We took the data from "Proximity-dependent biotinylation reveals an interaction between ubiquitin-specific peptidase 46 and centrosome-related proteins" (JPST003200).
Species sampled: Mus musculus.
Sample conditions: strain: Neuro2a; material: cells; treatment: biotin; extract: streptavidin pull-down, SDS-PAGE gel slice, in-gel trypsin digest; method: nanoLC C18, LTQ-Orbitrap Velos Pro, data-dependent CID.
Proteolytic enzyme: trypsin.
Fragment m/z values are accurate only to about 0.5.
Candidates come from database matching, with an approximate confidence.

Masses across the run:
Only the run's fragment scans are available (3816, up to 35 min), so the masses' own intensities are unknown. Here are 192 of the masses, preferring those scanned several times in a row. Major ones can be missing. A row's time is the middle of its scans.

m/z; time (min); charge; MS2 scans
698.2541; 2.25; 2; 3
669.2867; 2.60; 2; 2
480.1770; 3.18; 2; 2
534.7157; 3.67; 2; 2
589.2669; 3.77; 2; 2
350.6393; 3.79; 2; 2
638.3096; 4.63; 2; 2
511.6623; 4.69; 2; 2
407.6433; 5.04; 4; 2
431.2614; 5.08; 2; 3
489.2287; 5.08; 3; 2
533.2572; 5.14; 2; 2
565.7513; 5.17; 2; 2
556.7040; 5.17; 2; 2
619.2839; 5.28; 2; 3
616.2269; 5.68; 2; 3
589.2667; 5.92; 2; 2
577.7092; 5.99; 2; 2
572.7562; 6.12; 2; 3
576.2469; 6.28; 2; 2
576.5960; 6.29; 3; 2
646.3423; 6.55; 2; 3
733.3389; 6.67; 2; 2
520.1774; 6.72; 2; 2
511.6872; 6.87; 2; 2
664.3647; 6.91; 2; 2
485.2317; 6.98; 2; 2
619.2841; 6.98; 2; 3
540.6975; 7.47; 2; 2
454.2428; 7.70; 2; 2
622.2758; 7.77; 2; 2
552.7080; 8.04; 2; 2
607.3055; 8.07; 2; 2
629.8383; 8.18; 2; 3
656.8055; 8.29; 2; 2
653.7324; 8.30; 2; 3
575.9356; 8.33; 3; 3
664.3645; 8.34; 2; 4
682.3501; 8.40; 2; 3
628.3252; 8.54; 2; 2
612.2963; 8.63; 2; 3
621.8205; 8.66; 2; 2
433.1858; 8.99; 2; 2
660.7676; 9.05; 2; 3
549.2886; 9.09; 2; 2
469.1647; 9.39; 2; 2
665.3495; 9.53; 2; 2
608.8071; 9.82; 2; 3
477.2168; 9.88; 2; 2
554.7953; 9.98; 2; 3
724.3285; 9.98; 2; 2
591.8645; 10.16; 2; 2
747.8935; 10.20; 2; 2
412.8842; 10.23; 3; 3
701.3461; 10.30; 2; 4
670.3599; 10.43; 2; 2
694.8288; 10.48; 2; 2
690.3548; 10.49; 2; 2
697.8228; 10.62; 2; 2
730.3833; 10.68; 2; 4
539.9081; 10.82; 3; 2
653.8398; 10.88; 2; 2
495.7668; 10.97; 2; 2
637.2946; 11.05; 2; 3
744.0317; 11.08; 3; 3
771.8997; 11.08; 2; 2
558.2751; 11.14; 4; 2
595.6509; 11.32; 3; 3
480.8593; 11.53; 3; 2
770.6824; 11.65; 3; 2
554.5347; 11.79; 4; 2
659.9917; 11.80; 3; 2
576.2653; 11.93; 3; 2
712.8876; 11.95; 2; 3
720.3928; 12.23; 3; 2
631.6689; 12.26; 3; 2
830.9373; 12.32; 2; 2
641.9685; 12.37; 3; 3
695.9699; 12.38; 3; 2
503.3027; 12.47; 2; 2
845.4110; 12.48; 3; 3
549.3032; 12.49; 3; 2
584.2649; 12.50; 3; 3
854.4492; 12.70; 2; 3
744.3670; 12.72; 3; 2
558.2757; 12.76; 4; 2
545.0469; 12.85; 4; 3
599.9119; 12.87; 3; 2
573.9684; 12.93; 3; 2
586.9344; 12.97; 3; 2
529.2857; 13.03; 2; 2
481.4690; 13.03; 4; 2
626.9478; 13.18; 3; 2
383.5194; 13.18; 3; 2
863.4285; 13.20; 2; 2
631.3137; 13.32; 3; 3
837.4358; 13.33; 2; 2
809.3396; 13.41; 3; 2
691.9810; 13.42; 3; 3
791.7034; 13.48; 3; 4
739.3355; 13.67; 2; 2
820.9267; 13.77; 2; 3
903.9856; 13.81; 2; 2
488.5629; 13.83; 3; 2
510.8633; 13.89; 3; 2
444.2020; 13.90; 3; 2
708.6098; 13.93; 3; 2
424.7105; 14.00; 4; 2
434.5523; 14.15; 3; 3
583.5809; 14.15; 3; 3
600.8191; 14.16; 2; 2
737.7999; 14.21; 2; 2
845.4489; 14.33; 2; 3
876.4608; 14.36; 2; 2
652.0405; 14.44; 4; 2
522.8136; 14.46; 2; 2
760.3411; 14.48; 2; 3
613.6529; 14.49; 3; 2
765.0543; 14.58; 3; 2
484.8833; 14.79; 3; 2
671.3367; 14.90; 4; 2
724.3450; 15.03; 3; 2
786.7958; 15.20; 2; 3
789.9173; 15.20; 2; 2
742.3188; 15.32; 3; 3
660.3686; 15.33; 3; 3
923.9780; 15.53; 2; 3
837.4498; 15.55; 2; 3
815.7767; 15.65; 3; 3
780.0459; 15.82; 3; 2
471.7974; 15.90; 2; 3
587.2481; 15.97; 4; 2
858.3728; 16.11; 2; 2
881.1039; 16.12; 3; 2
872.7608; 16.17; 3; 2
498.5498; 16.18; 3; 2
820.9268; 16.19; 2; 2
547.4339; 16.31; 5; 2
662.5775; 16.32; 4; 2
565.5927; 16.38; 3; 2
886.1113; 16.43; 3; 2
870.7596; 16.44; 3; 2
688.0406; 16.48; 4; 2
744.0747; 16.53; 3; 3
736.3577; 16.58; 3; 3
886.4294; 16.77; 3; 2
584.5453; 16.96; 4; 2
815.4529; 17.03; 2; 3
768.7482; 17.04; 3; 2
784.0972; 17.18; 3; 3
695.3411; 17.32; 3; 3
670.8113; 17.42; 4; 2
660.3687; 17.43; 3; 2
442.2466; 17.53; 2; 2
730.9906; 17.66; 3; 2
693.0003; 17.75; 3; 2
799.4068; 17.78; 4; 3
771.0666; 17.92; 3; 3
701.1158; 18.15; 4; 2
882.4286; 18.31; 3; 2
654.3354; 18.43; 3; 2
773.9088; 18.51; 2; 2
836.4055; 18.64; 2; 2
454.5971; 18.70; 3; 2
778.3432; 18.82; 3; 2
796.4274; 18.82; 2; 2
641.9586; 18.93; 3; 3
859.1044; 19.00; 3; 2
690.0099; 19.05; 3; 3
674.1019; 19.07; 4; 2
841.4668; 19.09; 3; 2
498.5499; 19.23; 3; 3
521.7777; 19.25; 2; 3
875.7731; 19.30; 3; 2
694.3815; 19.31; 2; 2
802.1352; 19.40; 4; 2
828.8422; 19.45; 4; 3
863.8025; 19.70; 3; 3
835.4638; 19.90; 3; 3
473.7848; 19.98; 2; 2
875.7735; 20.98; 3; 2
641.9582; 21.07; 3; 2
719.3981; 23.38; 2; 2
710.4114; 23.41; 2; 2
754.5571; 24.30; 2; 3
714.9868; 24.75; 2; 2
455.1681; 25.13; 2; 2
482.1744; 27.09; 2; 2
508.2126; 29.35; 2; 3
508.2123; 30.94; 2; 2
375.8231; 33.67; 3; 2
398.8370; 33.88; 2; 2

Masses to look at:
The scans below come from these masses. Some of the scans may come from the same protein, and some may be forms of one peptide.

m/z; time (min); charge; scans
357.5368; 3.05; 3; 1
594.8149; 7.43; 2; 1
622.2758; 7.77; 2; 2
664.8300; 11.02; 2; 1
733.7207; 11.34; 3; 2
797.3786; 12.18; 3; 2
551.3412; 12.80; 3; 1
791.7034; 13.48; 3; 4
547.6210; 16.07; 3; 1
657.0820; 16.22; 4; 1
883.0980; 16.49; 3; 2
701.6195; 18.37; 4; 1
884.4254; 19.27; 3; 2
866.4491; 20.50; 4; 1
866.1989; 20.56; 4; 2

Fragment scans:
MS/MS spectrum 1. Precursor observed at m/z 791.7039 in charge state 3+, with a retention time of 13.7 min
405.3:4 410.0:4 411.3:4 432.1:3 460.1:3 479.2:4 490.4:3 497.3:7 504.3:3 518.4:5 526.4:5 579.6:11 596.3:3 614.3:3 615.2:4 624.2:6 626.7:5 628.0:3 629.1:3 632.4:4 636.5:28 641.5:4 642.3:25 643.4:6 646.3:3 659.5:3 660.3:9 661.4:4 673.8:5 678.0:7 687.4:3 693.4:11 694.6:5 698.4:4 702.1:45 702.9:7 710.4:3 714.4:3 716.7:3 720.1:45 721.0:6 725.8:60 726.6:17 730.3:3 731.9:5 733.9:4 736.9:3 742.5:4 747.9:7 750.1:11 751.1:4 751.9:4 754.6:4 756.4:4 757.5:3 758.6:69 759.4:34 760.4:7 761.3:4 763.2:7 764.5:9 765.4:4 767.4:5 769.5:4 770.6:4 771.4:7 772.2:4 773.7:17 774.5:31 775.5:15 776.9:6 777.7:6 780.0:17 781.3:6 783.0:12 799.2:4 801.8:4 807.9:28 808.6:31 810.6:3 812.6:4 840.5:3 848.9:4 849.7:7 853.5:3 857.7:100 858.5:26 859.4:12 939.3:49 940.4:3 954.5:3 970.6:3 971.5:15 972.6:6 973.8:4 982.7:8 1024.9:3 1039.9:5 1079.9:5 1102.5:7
Assignment: [-17.0265]-QSPNSYVVIMNGSC[+57.0215]VEVDVHR [very high, 99%]
Identified fragments: 411.3 = y3; 526.4 = y4; 853.5 = y7; 579.6 = y10 2+; 636.5 = y11 2+; 702.1 = y12 2+; 758.6 = y13 2+; 807.9 = y14 2+; 857.7 = y15 2+; 939.3 = y16 2+; 725.8 = y19 3+; 497.3 = b5; 660.3 = b6; 971.5 = b9; 1102.5 = b10; 642.3 = b6-H2O; 661.4 = b6 13C; 972.6 = b9 13C

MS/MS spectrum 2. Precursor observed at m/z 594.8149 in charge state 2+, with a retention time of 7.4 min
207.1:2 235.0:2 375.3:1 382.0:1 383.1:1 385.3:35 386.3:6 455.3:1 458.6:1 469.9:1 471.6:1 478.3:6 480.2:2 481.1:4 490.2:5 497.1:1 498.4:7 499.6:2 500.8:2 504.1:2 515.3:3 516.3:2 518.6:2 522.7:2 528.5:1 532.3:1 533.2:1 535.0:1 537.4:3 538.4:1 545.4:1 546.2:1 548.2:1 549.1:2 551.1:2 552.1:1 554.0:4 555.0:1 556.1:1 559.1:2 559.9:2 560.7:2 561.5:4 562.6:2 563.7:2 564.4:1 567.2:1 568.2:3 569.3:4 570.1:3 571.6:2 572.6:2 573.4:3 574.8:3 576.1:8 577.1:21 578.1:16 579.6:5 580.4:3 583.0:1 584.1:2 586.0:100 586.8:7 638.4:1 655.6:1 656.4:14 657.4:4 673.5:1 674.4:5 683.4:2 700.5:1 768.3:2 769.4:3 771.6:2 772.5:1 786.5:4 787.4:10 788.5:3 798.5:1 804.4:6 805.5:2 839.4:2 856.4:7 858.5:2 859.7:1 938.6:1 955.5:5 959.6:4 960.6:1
Assignment: QTTSDSAIPIR [very high, 99%]
Identified fragments: 385.3 = y3; 498.4 = y4; 656.4 = y6; 959.6 = y9; 804.4 = b8; 515.3 = b5-H2O; 787.4 = b8-NH3; 586.0 = precursor-H2O 2+; 657.4 = y6 13C; 788.5 = b8-NH3 13C; 805.5 = b8 13C; 960.6 = y9 13C

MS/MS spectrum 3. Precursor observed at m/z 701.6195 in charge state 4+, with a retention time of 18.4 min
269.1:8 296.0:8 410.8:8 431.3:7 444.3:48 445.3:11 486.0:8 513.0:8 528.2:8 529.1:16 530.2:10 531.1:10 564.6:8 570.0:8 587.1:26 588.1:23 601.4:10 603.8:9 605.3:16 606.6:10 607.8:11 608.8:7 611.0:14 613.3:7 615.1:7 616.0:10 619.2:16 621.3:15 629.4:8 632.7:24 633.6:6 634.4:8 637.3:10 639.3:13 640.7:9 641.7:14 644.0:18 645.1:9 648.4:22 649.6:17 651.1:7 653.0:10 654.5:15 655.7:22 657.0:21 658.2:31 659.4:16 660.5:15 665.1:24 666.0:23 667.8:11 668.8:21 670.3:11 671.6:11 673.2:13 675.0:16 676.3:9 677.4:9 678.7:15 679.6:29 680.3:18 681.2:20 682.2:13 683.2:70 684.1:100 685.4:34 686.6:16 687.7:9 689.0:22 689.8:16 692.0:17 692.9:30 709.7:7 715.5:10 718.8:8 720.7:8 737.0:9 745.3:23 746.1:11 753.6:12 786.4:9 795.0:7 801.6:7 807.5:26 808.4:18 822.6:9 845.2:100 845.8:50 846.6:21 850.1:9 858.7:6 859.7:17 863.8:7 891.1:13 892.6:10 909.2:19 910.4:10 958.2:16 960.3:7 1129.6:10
Assignment: MHLYLGAAKVEVGTEVTDYRFFVR at M+2 [very high, 99%]
Identified fragments: 444.3 = y6 2+; 795.0 = y13 2+; 859.7 = y14 2+; 909.2 = y15 2+; 845.2 = y22 3+; 269.1 = b2; 658.2 = b5; 786.4 = b7; 685.4 = b13 2+; 850.1 = b16 2+; 958.2 = b18 2+; 715.5 = b6 or y19 3+; 659.4 = b5 13C

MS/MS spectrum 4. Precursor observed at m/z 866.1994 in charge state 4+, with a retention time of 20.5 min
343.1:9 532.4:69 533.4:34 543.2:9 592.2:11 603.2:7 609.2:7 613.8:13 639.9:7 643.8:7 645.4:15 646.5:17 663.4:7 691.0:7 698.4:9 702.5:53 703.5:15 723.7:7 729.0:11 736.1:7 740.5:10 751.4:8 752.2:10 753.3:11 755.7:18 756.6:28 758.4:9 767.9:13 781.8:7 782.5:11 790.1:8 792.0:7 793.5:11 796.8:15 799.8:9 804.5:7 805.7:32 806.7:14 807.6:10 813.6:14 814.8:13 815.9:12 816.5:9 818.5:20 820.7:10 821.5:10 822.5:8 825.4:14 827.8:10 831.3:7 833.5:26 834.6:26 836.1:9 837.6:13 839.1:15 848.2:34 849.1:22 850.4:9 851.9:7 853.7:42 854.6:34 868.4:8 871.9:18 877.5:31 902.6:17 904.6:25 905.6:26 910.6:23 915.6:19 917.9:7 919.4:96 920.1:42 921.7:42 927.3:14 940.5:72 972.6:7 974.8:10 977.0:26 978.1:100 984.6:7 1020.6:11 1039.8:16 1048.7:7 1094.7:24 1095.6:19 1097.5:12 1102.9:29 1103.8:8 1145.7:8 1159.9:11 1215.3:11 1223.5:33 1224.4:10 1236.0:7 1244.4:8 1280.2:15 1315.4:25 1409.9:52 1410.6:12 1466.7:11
Assignment: LQVEHPC[+57.0215]TEMVADVNLPAAQLQIAMGIPLFR [very high, 99%]
Identified fragments: 532.4 = y4; 645.4 = y5; 702.5 = y6; 833.5 = y7; 904.6 = y8; 1145.7 = y10; 813.6 = y15 2+; 927.3 = y17 2+; 698.4 = b12 2+; 805.7 = b14 2+; 919.4 = b16 2+; 1102.9 = b20 2+; 1223.5 = b22 2+; 1315.4 = b24 2+; 816.5 = y7-NH3; 804.5 = y15-H2O 2+; 853.7 = b15-H2O 2+; 703.5 = y6 13C

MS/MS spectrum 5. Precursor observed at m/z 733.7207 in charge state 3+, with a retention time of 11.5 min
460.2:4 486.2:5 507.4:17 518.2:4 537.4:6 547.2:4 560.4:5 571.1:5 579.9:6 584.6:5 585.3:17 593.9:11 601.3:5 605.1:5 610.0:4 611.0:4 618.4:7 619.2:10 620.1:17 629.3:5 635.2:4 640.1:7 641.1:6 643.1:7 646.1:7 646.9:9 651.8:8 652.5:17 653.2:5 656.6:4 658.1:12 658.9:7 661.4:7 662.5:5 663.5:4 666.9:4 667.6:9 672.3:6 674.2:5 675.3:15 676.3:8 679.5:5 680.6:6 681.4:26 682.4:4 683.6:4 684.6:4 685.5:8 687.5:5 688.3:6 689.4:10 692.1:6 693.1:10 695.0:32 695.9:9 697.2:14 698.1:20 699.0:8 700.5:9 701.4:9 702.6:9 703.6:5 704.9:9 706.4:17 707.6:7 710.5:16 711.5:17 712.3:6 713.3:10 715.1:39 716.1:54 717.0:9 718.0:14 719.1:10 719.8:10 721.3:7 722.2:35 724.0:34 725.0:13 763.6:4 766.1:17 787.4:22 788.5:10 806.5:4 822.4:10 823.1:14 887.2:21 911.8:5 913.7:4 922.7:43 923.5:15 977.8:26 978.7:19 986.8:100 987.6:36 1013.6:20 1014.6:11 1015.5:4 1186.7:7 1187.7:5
Assignment: unidentified

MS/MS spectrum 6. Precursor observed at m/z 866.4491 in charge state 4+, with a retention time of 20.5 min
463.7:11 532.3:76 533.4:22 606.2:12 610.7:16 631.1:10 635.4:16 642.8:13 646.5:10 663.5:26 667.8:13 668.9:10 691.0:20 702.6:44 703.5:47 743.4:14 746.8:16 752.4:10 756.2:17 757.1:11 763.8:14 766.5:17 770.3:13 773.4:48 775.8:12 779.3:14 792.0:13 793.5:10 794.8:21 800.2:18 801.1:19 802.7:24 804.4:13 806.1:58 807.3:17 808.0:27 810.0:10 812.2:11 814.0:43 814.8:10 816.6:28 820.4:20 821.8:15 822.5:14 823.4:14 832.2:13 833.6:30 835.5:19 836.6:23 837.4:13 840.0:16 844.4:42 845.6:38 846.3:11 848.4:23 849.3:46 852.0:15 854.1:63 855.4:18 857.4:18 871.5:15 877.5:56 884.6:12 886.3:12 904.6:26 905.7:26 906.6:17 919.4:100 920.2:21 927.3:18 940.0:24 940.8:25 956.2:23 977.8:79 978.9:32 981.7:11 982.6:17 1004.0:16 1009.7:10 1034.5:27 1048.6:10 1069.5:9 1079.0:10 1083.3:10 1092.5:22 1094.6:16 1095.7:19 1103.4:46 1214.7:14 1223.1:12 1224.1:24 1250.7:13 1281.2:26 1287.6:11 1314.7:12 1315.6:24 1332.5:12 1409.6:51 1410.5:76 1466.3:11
Assignment: LQVEHPC[+57.0215]TEMVADVNLPAAQLQIAMGIPLFR at M+1 [very low, 30%]; else LQVEHPC[+57.0215]TEMVADVNLPAAQ[+0.9840]LQIAMGIPLFR [very low, 25%]; else LQ[+0.9840]VEHPC[+57.0215]TEMVADVNLPAAQLQIAMGIPLFR [very low, 15%]; else LQVEHPC[+57.0215]TEMVADVNLPAAQLQ[+0.9840]IAMGIPLFR [very low, 10%]; else another sequence or form [very low, 20%]
Identified fragments under the best match: 532.3 = y4; 702.6 = y6; 833.6 = y7; 904.6 = y8; 927.3 = y17 2+; 1094.6 = b9; 919.4 = b16 2+; 1223.1 = b22 2+; 1409.6 = b26 2+; 533.4 = y4 13C

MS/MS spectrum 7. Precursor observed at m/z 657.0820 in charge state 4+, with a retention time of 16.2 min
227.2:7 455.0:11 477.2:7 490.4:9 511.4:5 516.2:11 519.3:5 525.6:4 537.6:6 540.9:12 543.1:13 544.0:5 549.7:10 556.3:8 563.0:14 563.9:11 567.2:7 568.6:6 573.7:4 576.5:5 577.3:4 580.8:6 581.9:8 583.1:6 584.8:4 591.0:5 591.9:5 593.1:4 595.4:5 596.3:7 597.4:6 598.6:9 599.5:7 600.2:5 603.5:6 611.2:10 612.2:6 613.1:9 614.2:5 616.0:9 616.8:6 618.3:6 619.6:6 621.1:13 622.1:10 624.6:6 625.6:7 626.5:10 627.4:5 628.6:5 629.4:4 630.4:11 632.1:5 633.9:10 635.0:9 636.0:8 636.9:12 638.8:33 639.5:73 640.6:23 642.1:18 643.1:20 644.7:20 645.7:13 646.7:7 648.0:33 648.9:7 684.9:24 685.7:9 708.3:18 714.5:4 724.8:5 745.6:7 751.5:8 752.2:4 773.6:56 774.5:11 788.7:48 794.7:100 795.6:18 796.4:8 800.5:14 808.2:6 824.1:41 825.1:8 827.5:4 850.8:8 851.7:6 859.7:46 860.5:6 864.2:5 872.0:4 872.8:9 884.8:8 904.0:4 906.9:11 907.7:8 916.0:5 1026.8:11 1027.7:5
Assignment: IIEEAPAAIATPAVFEHMEQC[+57.0215]AVK [high, 90%]
Identified fragments: 477.2 = y4; 773.6 = y13 2+; 516.2 = y13 3+; 824.1 = y14 2+; 549.7 = y14 3+; 859.7 = y15 2+; 916.0 = y16 2+; 611.2 = y16 3+; 800.5 = y22 3+; 227.2 = b2; 556.3 = b5; 616.0 = b13-H2O 2+

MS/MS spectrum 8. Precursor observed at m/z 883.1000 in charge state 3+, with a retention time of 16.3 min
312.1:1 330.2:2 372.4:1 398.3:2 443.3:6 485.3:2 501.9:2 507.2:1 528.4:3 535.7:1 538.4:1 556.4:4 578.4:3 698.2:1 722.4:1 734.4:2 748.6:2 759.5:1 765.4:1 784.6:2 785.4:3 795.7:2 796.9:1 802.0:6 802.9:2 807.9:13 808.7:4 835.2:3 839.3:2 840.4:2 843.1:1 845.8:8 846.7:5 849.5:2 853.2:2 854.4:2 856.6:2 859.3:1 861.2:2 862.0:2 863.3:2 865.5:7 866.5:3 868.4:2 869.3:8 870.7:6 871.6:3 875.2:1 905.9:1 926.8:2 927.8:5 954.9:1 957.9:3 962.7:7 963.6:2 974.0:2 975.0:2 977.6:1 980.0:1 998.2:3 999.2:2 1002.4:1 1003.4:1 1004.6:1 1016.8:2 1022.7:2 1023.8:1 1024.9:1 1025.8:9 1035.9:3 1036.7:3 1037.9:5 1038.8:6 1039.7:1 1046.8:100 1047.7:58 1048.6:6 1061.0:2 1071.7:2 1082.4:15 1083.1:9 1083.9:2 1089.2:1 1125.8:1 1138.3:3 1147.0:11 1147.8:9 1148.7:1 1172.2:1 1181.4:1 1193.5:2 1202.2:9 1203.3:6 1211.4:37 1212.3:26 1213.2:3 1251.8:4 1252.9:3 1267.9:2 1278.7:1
Compared with scan 7, this peptide measures about 21.98 Da heavier. Recurring here: that scan's b5. Shifted by that mass, divided by the ion's charge: that scan's y13 2+ to 784.6, y22 3+ to 807.9.
Assignment: IIEEAPAAIATPAVFEHMEQC[+57.0215]AVK plus a sodium ion in place of a proton (+21.982 Da), site not determined [high, 90%]
Identified fragments: 734.4 = y6; 865.5 = y7; 784.6 = y13 2+; 962.7 = y17 2+; 998.2 = y18 2+; 1046.8 = y19 2+; 1082.4 = y20 2+; 1147.0 = y21 2+; 1211.4 = y22 2+; 807.9 = y22 3+; 556.4 = b5; 866.5 = y7 13C

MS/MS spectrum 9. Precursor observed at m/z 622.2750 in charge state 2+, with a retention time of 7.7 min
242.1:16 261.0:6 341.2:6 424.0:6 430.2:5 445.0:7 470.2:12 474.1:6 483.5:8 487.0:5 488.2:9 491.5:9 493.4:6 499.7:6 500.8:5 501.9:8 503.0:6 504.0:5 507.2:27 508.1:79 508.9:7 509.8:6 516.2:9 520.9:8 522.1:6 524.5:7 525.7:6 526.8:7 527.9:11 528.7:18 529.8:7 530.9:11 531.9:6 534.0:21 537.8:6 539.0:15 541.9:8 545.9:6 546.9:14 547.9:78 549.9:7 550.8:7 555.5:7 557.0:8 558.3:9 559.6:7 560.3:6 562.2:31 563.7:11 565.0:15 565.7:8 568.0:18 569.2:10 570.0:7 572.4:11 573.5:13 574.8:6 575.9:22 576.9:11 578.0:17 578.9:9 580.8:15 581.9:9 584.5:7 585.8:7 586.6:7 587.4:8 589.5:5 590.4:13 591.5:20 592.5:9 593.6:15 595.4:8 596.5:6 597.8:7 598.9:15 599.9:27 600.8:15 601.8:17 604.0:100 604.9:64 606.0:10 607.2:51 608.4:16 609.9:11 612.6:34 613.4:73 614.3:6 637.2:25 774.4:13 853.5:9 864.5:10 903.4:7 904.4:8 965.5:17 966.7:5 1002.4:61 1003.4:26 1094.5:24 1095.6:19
Assignment: LQVEHPC[+57.0215]TEM [very high, 99%]
Identified fragments: 637.2 = y5; 774.4 = y6; 903.4 = y7; 1002.4 = y8; 501.9 = y8 2+; 565.7 = y9 2+; 242.1 = b2; 341.2 = b3; 470.2 = b4; 607.2 = b5; 864.5 = b7; 965.5 = b8; 1094.5 = b9; 547.9 = b9 2+; 261.0 = y2-H2O; 590.4 = b5-NH3; 613.4 = precursor-H2O 2+; 608.4 = b5 13C; 1003.4 = y8 13C; 1095.6 = b9 13C

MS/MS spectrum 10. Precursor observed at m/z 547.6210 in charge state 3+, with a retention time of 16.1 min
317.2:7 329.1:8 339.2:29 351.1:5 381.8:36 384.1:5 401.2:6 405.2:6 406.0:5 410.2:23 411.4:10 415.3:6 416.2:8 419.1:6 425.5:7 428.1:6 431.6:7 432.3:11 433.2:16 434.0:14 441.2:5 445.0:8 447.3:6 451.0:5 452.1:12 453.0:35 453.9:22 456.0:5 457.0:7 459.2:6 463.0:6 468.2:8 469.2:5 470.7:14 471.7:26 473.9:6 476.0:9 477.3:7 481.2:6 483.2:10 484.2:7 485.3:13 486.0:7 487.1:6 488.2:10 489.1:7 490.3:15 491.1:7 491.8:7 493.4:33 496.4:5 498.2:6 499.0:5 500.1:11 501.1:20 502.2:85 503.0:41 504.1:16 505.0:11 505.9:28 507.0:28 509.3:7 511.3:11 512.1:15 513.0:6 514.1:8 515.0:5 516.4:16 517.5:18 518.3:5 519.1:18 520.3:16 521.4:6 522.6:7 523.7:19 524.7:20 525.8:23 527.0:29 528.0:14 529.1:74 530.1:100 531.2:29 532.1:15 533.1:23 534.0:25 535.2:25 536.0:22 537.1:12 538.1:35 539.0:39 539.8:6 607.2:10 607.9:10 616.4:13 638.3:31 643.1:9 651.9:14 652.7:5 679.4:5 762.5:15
Assignment: [-17.0265]-QVQAEVPGSPIFVMR [high, 95%]
Identified fragments: 405.2 = y3; 762.5 = y6; 381.8 = y6 2+; 502.2 = y9 2+; 616.4 = y11 2+; 651.9 = y12 2+; 339.2 = b3; 410.2 = b4; 638.3 = b6

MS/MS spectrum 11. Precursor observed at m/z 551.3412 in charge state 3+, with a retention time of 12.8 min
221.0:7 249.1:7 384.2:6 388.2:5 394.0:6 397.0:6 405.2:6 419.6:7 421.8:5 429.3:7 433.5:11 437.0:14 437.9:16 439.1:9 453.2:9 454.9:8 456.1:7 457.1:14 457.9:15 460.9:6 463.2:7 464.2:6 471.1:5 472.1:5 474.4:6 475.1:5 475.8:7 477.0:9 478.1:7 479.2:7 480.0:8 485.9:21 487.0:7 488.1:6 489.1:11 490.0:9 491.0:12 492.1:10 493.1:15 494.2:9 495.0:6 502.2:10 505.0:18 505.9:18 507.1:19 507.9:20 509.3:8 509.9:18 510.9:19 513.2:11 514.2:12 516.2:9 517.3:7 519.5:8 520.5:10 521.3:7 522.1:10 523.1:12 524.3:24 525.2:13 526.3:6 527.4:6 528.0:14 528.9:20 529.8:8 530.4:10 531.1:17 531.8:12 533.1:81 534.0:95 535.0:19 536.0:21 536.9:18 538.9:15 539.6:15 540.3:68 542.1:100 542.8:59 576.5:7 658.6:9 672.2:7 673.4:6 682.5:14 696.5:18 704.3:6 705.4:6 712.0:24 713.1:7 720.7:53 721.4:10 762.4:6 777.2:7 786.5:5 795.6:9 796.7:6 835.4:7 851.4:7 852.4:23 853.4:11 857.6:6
Assignment: VIEKVLIANNGIAAVK [high, 95%]
Identified fragments: 388.2 = y4; 786.5 = y8; 857.6 = y9; 429.3 = y9 2+; 485.9 = y10 2+; 542.1 = y11 2+; 720.7 = y14 2+; 682.5 = b6; 795.6 = b7; 491.0 = b9 2+; 540.3 = y6-H2O; 796.7 = b7 13C

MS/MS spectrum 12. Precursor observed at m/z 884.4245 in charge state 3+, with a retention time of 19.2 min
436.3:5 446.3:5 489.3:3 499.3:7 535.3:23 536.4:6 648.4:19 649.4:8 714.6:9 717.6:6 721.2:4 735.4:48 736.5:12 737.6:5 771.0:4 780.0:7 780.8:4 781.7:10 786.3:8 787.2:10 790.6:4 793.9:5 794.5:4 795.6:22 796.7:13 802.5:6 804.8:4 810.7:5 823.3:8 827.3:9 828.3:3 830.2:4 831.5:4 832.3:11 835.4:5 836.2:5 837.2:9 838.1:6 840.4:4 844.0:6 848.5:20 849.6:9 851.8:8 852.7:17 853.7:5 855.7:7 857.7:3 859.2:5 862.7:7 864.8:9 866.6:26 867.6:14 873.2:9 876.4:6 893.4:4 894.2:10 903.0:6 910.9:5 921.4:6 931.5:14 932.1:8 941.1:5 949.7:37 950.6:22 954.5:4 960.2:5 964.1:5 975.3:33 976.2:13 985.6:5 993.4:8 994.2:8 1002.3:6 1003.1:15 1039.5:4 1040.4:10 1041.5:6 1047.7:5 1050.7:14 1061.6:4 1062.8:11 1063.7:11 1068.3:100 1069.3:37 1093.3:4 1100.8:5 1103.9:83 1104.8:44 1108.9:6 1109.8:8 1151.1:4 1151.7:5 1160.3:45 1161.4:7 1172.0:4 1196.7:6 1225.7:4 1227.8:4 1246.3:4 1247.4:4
Assignment: GSGMIAGESSLAYDEVITISLVTC[+57.0215]R, carrying a sodium ion in place of a proton (+21.982 Da) at an undetermined site [high, 90%]
Identified fragments: 436.3 = y3; 535.3 = y4; 648.4 = y5; 735.4 = y6; 848.5 = y7; 949.7 = y8; 1062.8 = y9; 714.6 = y12 2+; 975.3 = y17 2+; 1039.5 = y18 2+; 1068.3 = y19 2+; 1103.9 = y20 2+; 1160.3 = y21 2+; 1225.7 = y22 2+; 446.3 = b5; 795.6 = b16 2+; 499.3 = b6-H2O; 931.5 = y16 2+ or y8-H2O; 536.4 = y4 13C; 649.4 = y5 13C; 736.5 = y6 13C; 849.6 = y7 13C; 950.6 = y8 13C

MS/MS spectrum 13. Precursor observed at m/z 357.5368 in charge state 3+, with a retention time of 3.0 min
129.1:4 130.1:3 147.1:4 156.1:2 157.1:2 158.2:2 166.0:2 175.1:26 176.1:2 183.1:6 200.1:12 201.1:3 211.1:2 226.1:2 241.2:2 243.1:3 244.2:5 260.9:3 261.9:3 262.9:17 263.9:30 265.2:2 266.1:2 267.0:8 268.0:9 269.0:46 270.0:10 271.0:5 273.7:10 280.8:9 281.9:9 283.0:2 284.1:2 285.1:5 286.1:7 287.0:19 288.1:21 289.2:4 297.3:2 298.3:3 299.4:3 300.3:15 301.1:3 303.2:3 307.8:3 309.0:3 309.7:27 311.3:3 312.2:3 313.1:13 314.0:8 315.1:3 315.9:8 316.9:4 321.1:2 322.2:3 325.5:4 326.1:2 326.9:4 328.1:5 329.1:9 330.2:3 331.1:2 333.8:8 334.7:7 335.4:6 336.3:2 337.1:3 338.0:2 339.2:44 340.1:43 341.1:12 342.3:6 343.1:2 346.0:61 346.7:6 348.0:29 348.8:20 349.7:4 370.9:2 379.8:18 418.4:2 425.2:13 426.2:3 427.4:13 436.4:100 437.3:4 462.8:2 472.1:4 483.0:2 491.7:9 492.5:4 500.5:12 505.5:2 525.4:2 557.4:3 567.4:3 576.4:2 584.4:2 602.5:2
Assignment: AQLPDKDRK [very high, 99%]
Identified fragments: 147.1 = y1; 273.7 = y4 2+; 379.8 = y6 2+; 436.4 = y7 2+; 500.5 = y8 2+; 200.1 = b2; 313.1 = b3

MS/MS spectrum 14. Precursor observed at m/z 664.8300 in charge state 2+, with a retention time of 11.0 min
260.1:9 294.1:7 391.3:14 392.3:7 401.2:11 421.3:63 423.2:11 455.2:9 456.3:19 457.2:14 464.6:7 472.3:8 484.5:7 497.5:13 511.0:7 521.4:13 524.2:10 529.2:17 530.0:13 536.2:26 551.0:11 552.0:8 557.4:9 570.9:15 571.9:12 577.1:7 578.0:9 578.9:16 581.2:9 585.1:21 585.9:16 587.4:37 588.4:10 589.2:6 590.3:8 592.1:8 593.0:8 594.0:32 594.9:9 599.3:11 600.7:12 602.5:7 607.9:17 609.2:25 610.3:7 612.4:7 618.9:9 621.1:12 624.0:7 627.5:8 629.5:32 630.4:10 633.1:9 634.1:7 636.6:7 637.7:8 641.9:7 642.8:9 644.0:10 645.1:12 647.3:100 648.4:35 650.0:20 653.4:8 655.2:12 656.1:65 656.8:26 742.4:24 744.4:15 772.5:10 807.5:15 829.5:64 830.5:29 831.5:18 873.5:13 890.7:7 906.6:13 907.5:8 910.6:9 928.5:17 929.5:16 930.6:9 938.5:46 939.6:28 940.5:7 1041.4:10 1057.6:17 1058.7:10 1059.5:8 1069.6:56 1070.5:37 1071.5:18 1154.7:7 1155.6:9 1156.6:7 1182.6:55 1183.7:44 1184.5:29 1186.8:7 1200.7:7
Assignment: no reliable match

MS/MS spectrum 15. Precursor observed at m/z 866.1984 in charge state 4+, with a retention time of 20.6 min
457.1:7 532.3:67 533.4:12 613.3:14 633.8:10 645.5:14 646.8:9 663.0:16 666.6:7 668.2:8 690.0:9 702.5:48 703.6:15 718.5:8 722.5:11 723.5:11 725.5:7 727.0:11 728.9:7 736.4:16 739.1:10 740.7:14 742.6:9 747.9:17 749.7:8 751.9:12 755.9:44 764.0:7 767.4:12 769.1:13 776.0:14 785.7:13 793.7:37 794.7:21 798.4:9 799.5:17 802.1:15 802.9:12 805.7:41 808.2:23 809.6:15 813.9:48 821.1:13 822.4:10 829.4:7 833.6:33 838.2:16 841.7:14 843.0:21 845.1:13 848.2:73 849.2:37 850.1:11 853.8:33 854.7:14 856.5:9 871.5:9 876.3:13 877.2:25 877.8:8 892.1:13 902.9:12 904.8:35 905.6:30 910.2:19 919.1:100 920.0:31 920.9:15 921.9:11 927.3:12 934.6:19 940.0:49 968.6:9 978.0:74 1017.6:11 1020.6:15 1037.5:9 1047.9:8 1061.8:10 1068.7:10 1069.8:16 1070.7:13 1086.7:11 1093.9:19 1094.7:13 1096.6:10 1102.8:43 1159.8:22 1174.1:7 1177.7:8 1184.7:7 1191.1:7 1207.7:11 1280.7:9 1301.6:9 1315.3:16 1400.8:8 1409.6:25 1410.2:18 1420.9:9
Same precursor as scan 4 and at about the same time. The peaks in common include that scan's b24 2+, y4, y5, y6, y7, y8, y15 2+ and y17 2+.
Assignment: LQVEHPC[+57.0215]TEMVADVNLPAAQLQIAMGIPLFR [high, 90%]
Identified fragments: 532.3 = y4; 645.5 = y5; 702.5 = y6; 833.6 = y7; 904.8 = y8; 1017.6 = y9; 813.9 = y15 2+; 927.3 = y17 2+; 1069.8 = y20 2+; 1184.7 = y22 2+; 663.0 = b11 2+; 755.9 = b13 2+; 805.7 = b14 2+; 919.1 = b16 2+; 1102.8 = b20 2+; 1315.3 = b24 2+; 1409.6 = b26 2+; 533.4 = y4 13C; 703.6 = y6 13C

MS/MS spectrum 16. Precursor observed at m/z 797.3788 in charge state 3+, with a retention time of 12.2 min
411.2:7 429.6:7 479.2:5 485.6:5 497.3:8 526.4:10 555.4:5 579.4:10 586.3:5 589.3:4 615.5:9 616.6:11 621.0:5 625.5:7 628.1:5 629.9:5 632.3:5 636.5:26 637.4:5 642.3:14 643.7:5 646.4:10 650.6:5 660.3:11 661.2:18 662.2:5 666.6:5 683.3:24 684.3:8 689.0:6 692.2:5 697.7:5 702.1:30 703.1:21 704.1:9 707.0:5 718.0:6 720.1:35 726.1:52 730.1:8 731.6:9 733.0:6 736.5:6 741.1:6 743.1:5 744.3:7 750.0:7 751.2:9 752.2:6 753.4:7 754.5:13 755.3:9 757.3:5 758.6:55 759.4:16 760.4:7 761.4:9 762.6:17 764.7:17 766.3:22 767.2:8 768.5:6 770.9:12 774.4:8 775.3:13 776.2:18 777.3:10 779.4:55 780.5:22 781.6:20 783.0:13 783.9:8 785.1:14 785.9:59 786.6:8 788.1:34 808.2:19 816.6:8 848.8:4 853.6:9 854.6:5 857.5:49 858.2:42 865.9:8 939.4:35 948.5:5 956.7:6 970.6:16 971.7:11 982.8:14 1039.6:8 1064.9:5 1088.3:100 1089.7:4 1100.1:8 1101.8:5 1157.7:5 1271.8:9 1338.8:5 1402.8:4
Against scan 1, this peptide measures about 17.02 Da heavier. Shared peaks include scan 1's y10 2+, y11 2+, y12 2+, y13 2+, y14 2+, y15 2+, y16 2+ and y19 3+.
Assignment: QSPNSYVVIMNGSC[+57.0215]VEVDVHR [very high, 99%]
Identified fragments: 411.2 = y3; 526.4 = y4; 754.5 = y6; 853.6 = y7; 1157.7 = y10; 579.4 = y10 2+; 1271.8 = y11; 636.5 = y11 2+; 1402.8 = y12; 702.1 = y12 2+; 758.6 = y13 2+; 808.2 = y14 2+; 857.5 = y15 2+; 939.4 = y16 2+; 982.8 = y17 2+; 1039.6 = y18 2+; 1088.3 = y19 2+; 726.1 = y19 3+; 776.2 = b7; 660.3 = b6-NH3; 777.3 = b7 13C; 854.6 = y7 13C

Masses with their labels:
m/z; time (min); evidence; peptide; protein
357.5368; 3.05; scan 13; AQLPDKDRK; Acacb
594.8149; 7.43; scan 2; QTTSDSAIPIR; Acacb
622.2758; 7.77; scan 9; LQVEHPC[+57.0215]TEM; Acaca (or a close relative)
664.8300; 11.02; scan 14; unknown; -
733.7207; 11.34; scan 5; unknown; -
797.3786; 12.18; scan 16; QSPNSYVVIMNGSC[+57.0215]VEVDVHR; Acaca
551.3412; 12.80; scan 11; VIEKVLIANNGIAAVK; Acaca (or a close relative)
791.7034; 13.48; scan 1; [-17.0265]-QSPNSYVVIMNGSC[+57.0215]VEVDVHR; Acaca
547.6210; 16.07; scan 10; [-17.0265]-QVQAEVPGSPIFVMR; Acaca
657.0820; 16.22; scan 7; IIEEAPAAIATPAVFEHMEQC[+57.0215]AVK; Acaca
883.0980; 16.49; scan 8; IIEEAPAAIATPAVFEHMEQC[+57.0215]AVK with a sodium ion in place of a proton (+21.982 Da); the site is not settled; Acaca
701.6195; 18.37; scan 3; MHLYLGAAKVEVGTEVTDYRFFVR at M+2; Acaca
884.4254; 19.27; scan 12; GSGMIAGESSLAYDEVITISLVTC[+57.0215]R with a sodium ion in place of a proton (+21.982 Da) (unlocalised); Acaca
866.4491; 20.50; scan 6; LQVEHPC[+57.0215]TEMVADVNLPAAQLQIAMGIPLFR at M+1 (only a guess); Acaca, if the peptide is right
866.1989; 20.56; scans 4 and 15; LQVEHPC[+57.0215]TEMVADVNLPAAQLQIAMGIPLFR; Acaca

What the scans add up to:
- Scans 1, 3, 4, 7, 8, 9, 10, 11, 12, 15 and 16: 8 peptides of Acetyl-CoA carboxylase 1 (Acaca, Q5SWU9). These scans cover residues 116-131, 335-349, 386-409, 441-471, 687-707, 1400-1423 and 1798-1822 of its 2345 residues. 2 of the peptides could also come from a close relative. Scan 6 may belong here too.
- Scans 2 and 13: 2 peptides of Acetyl-CoA carboxylase 2 (Acacb, E9Q4Z2). These scans cover residues 1628-1638 and 2255-2263 of its 2448 residues.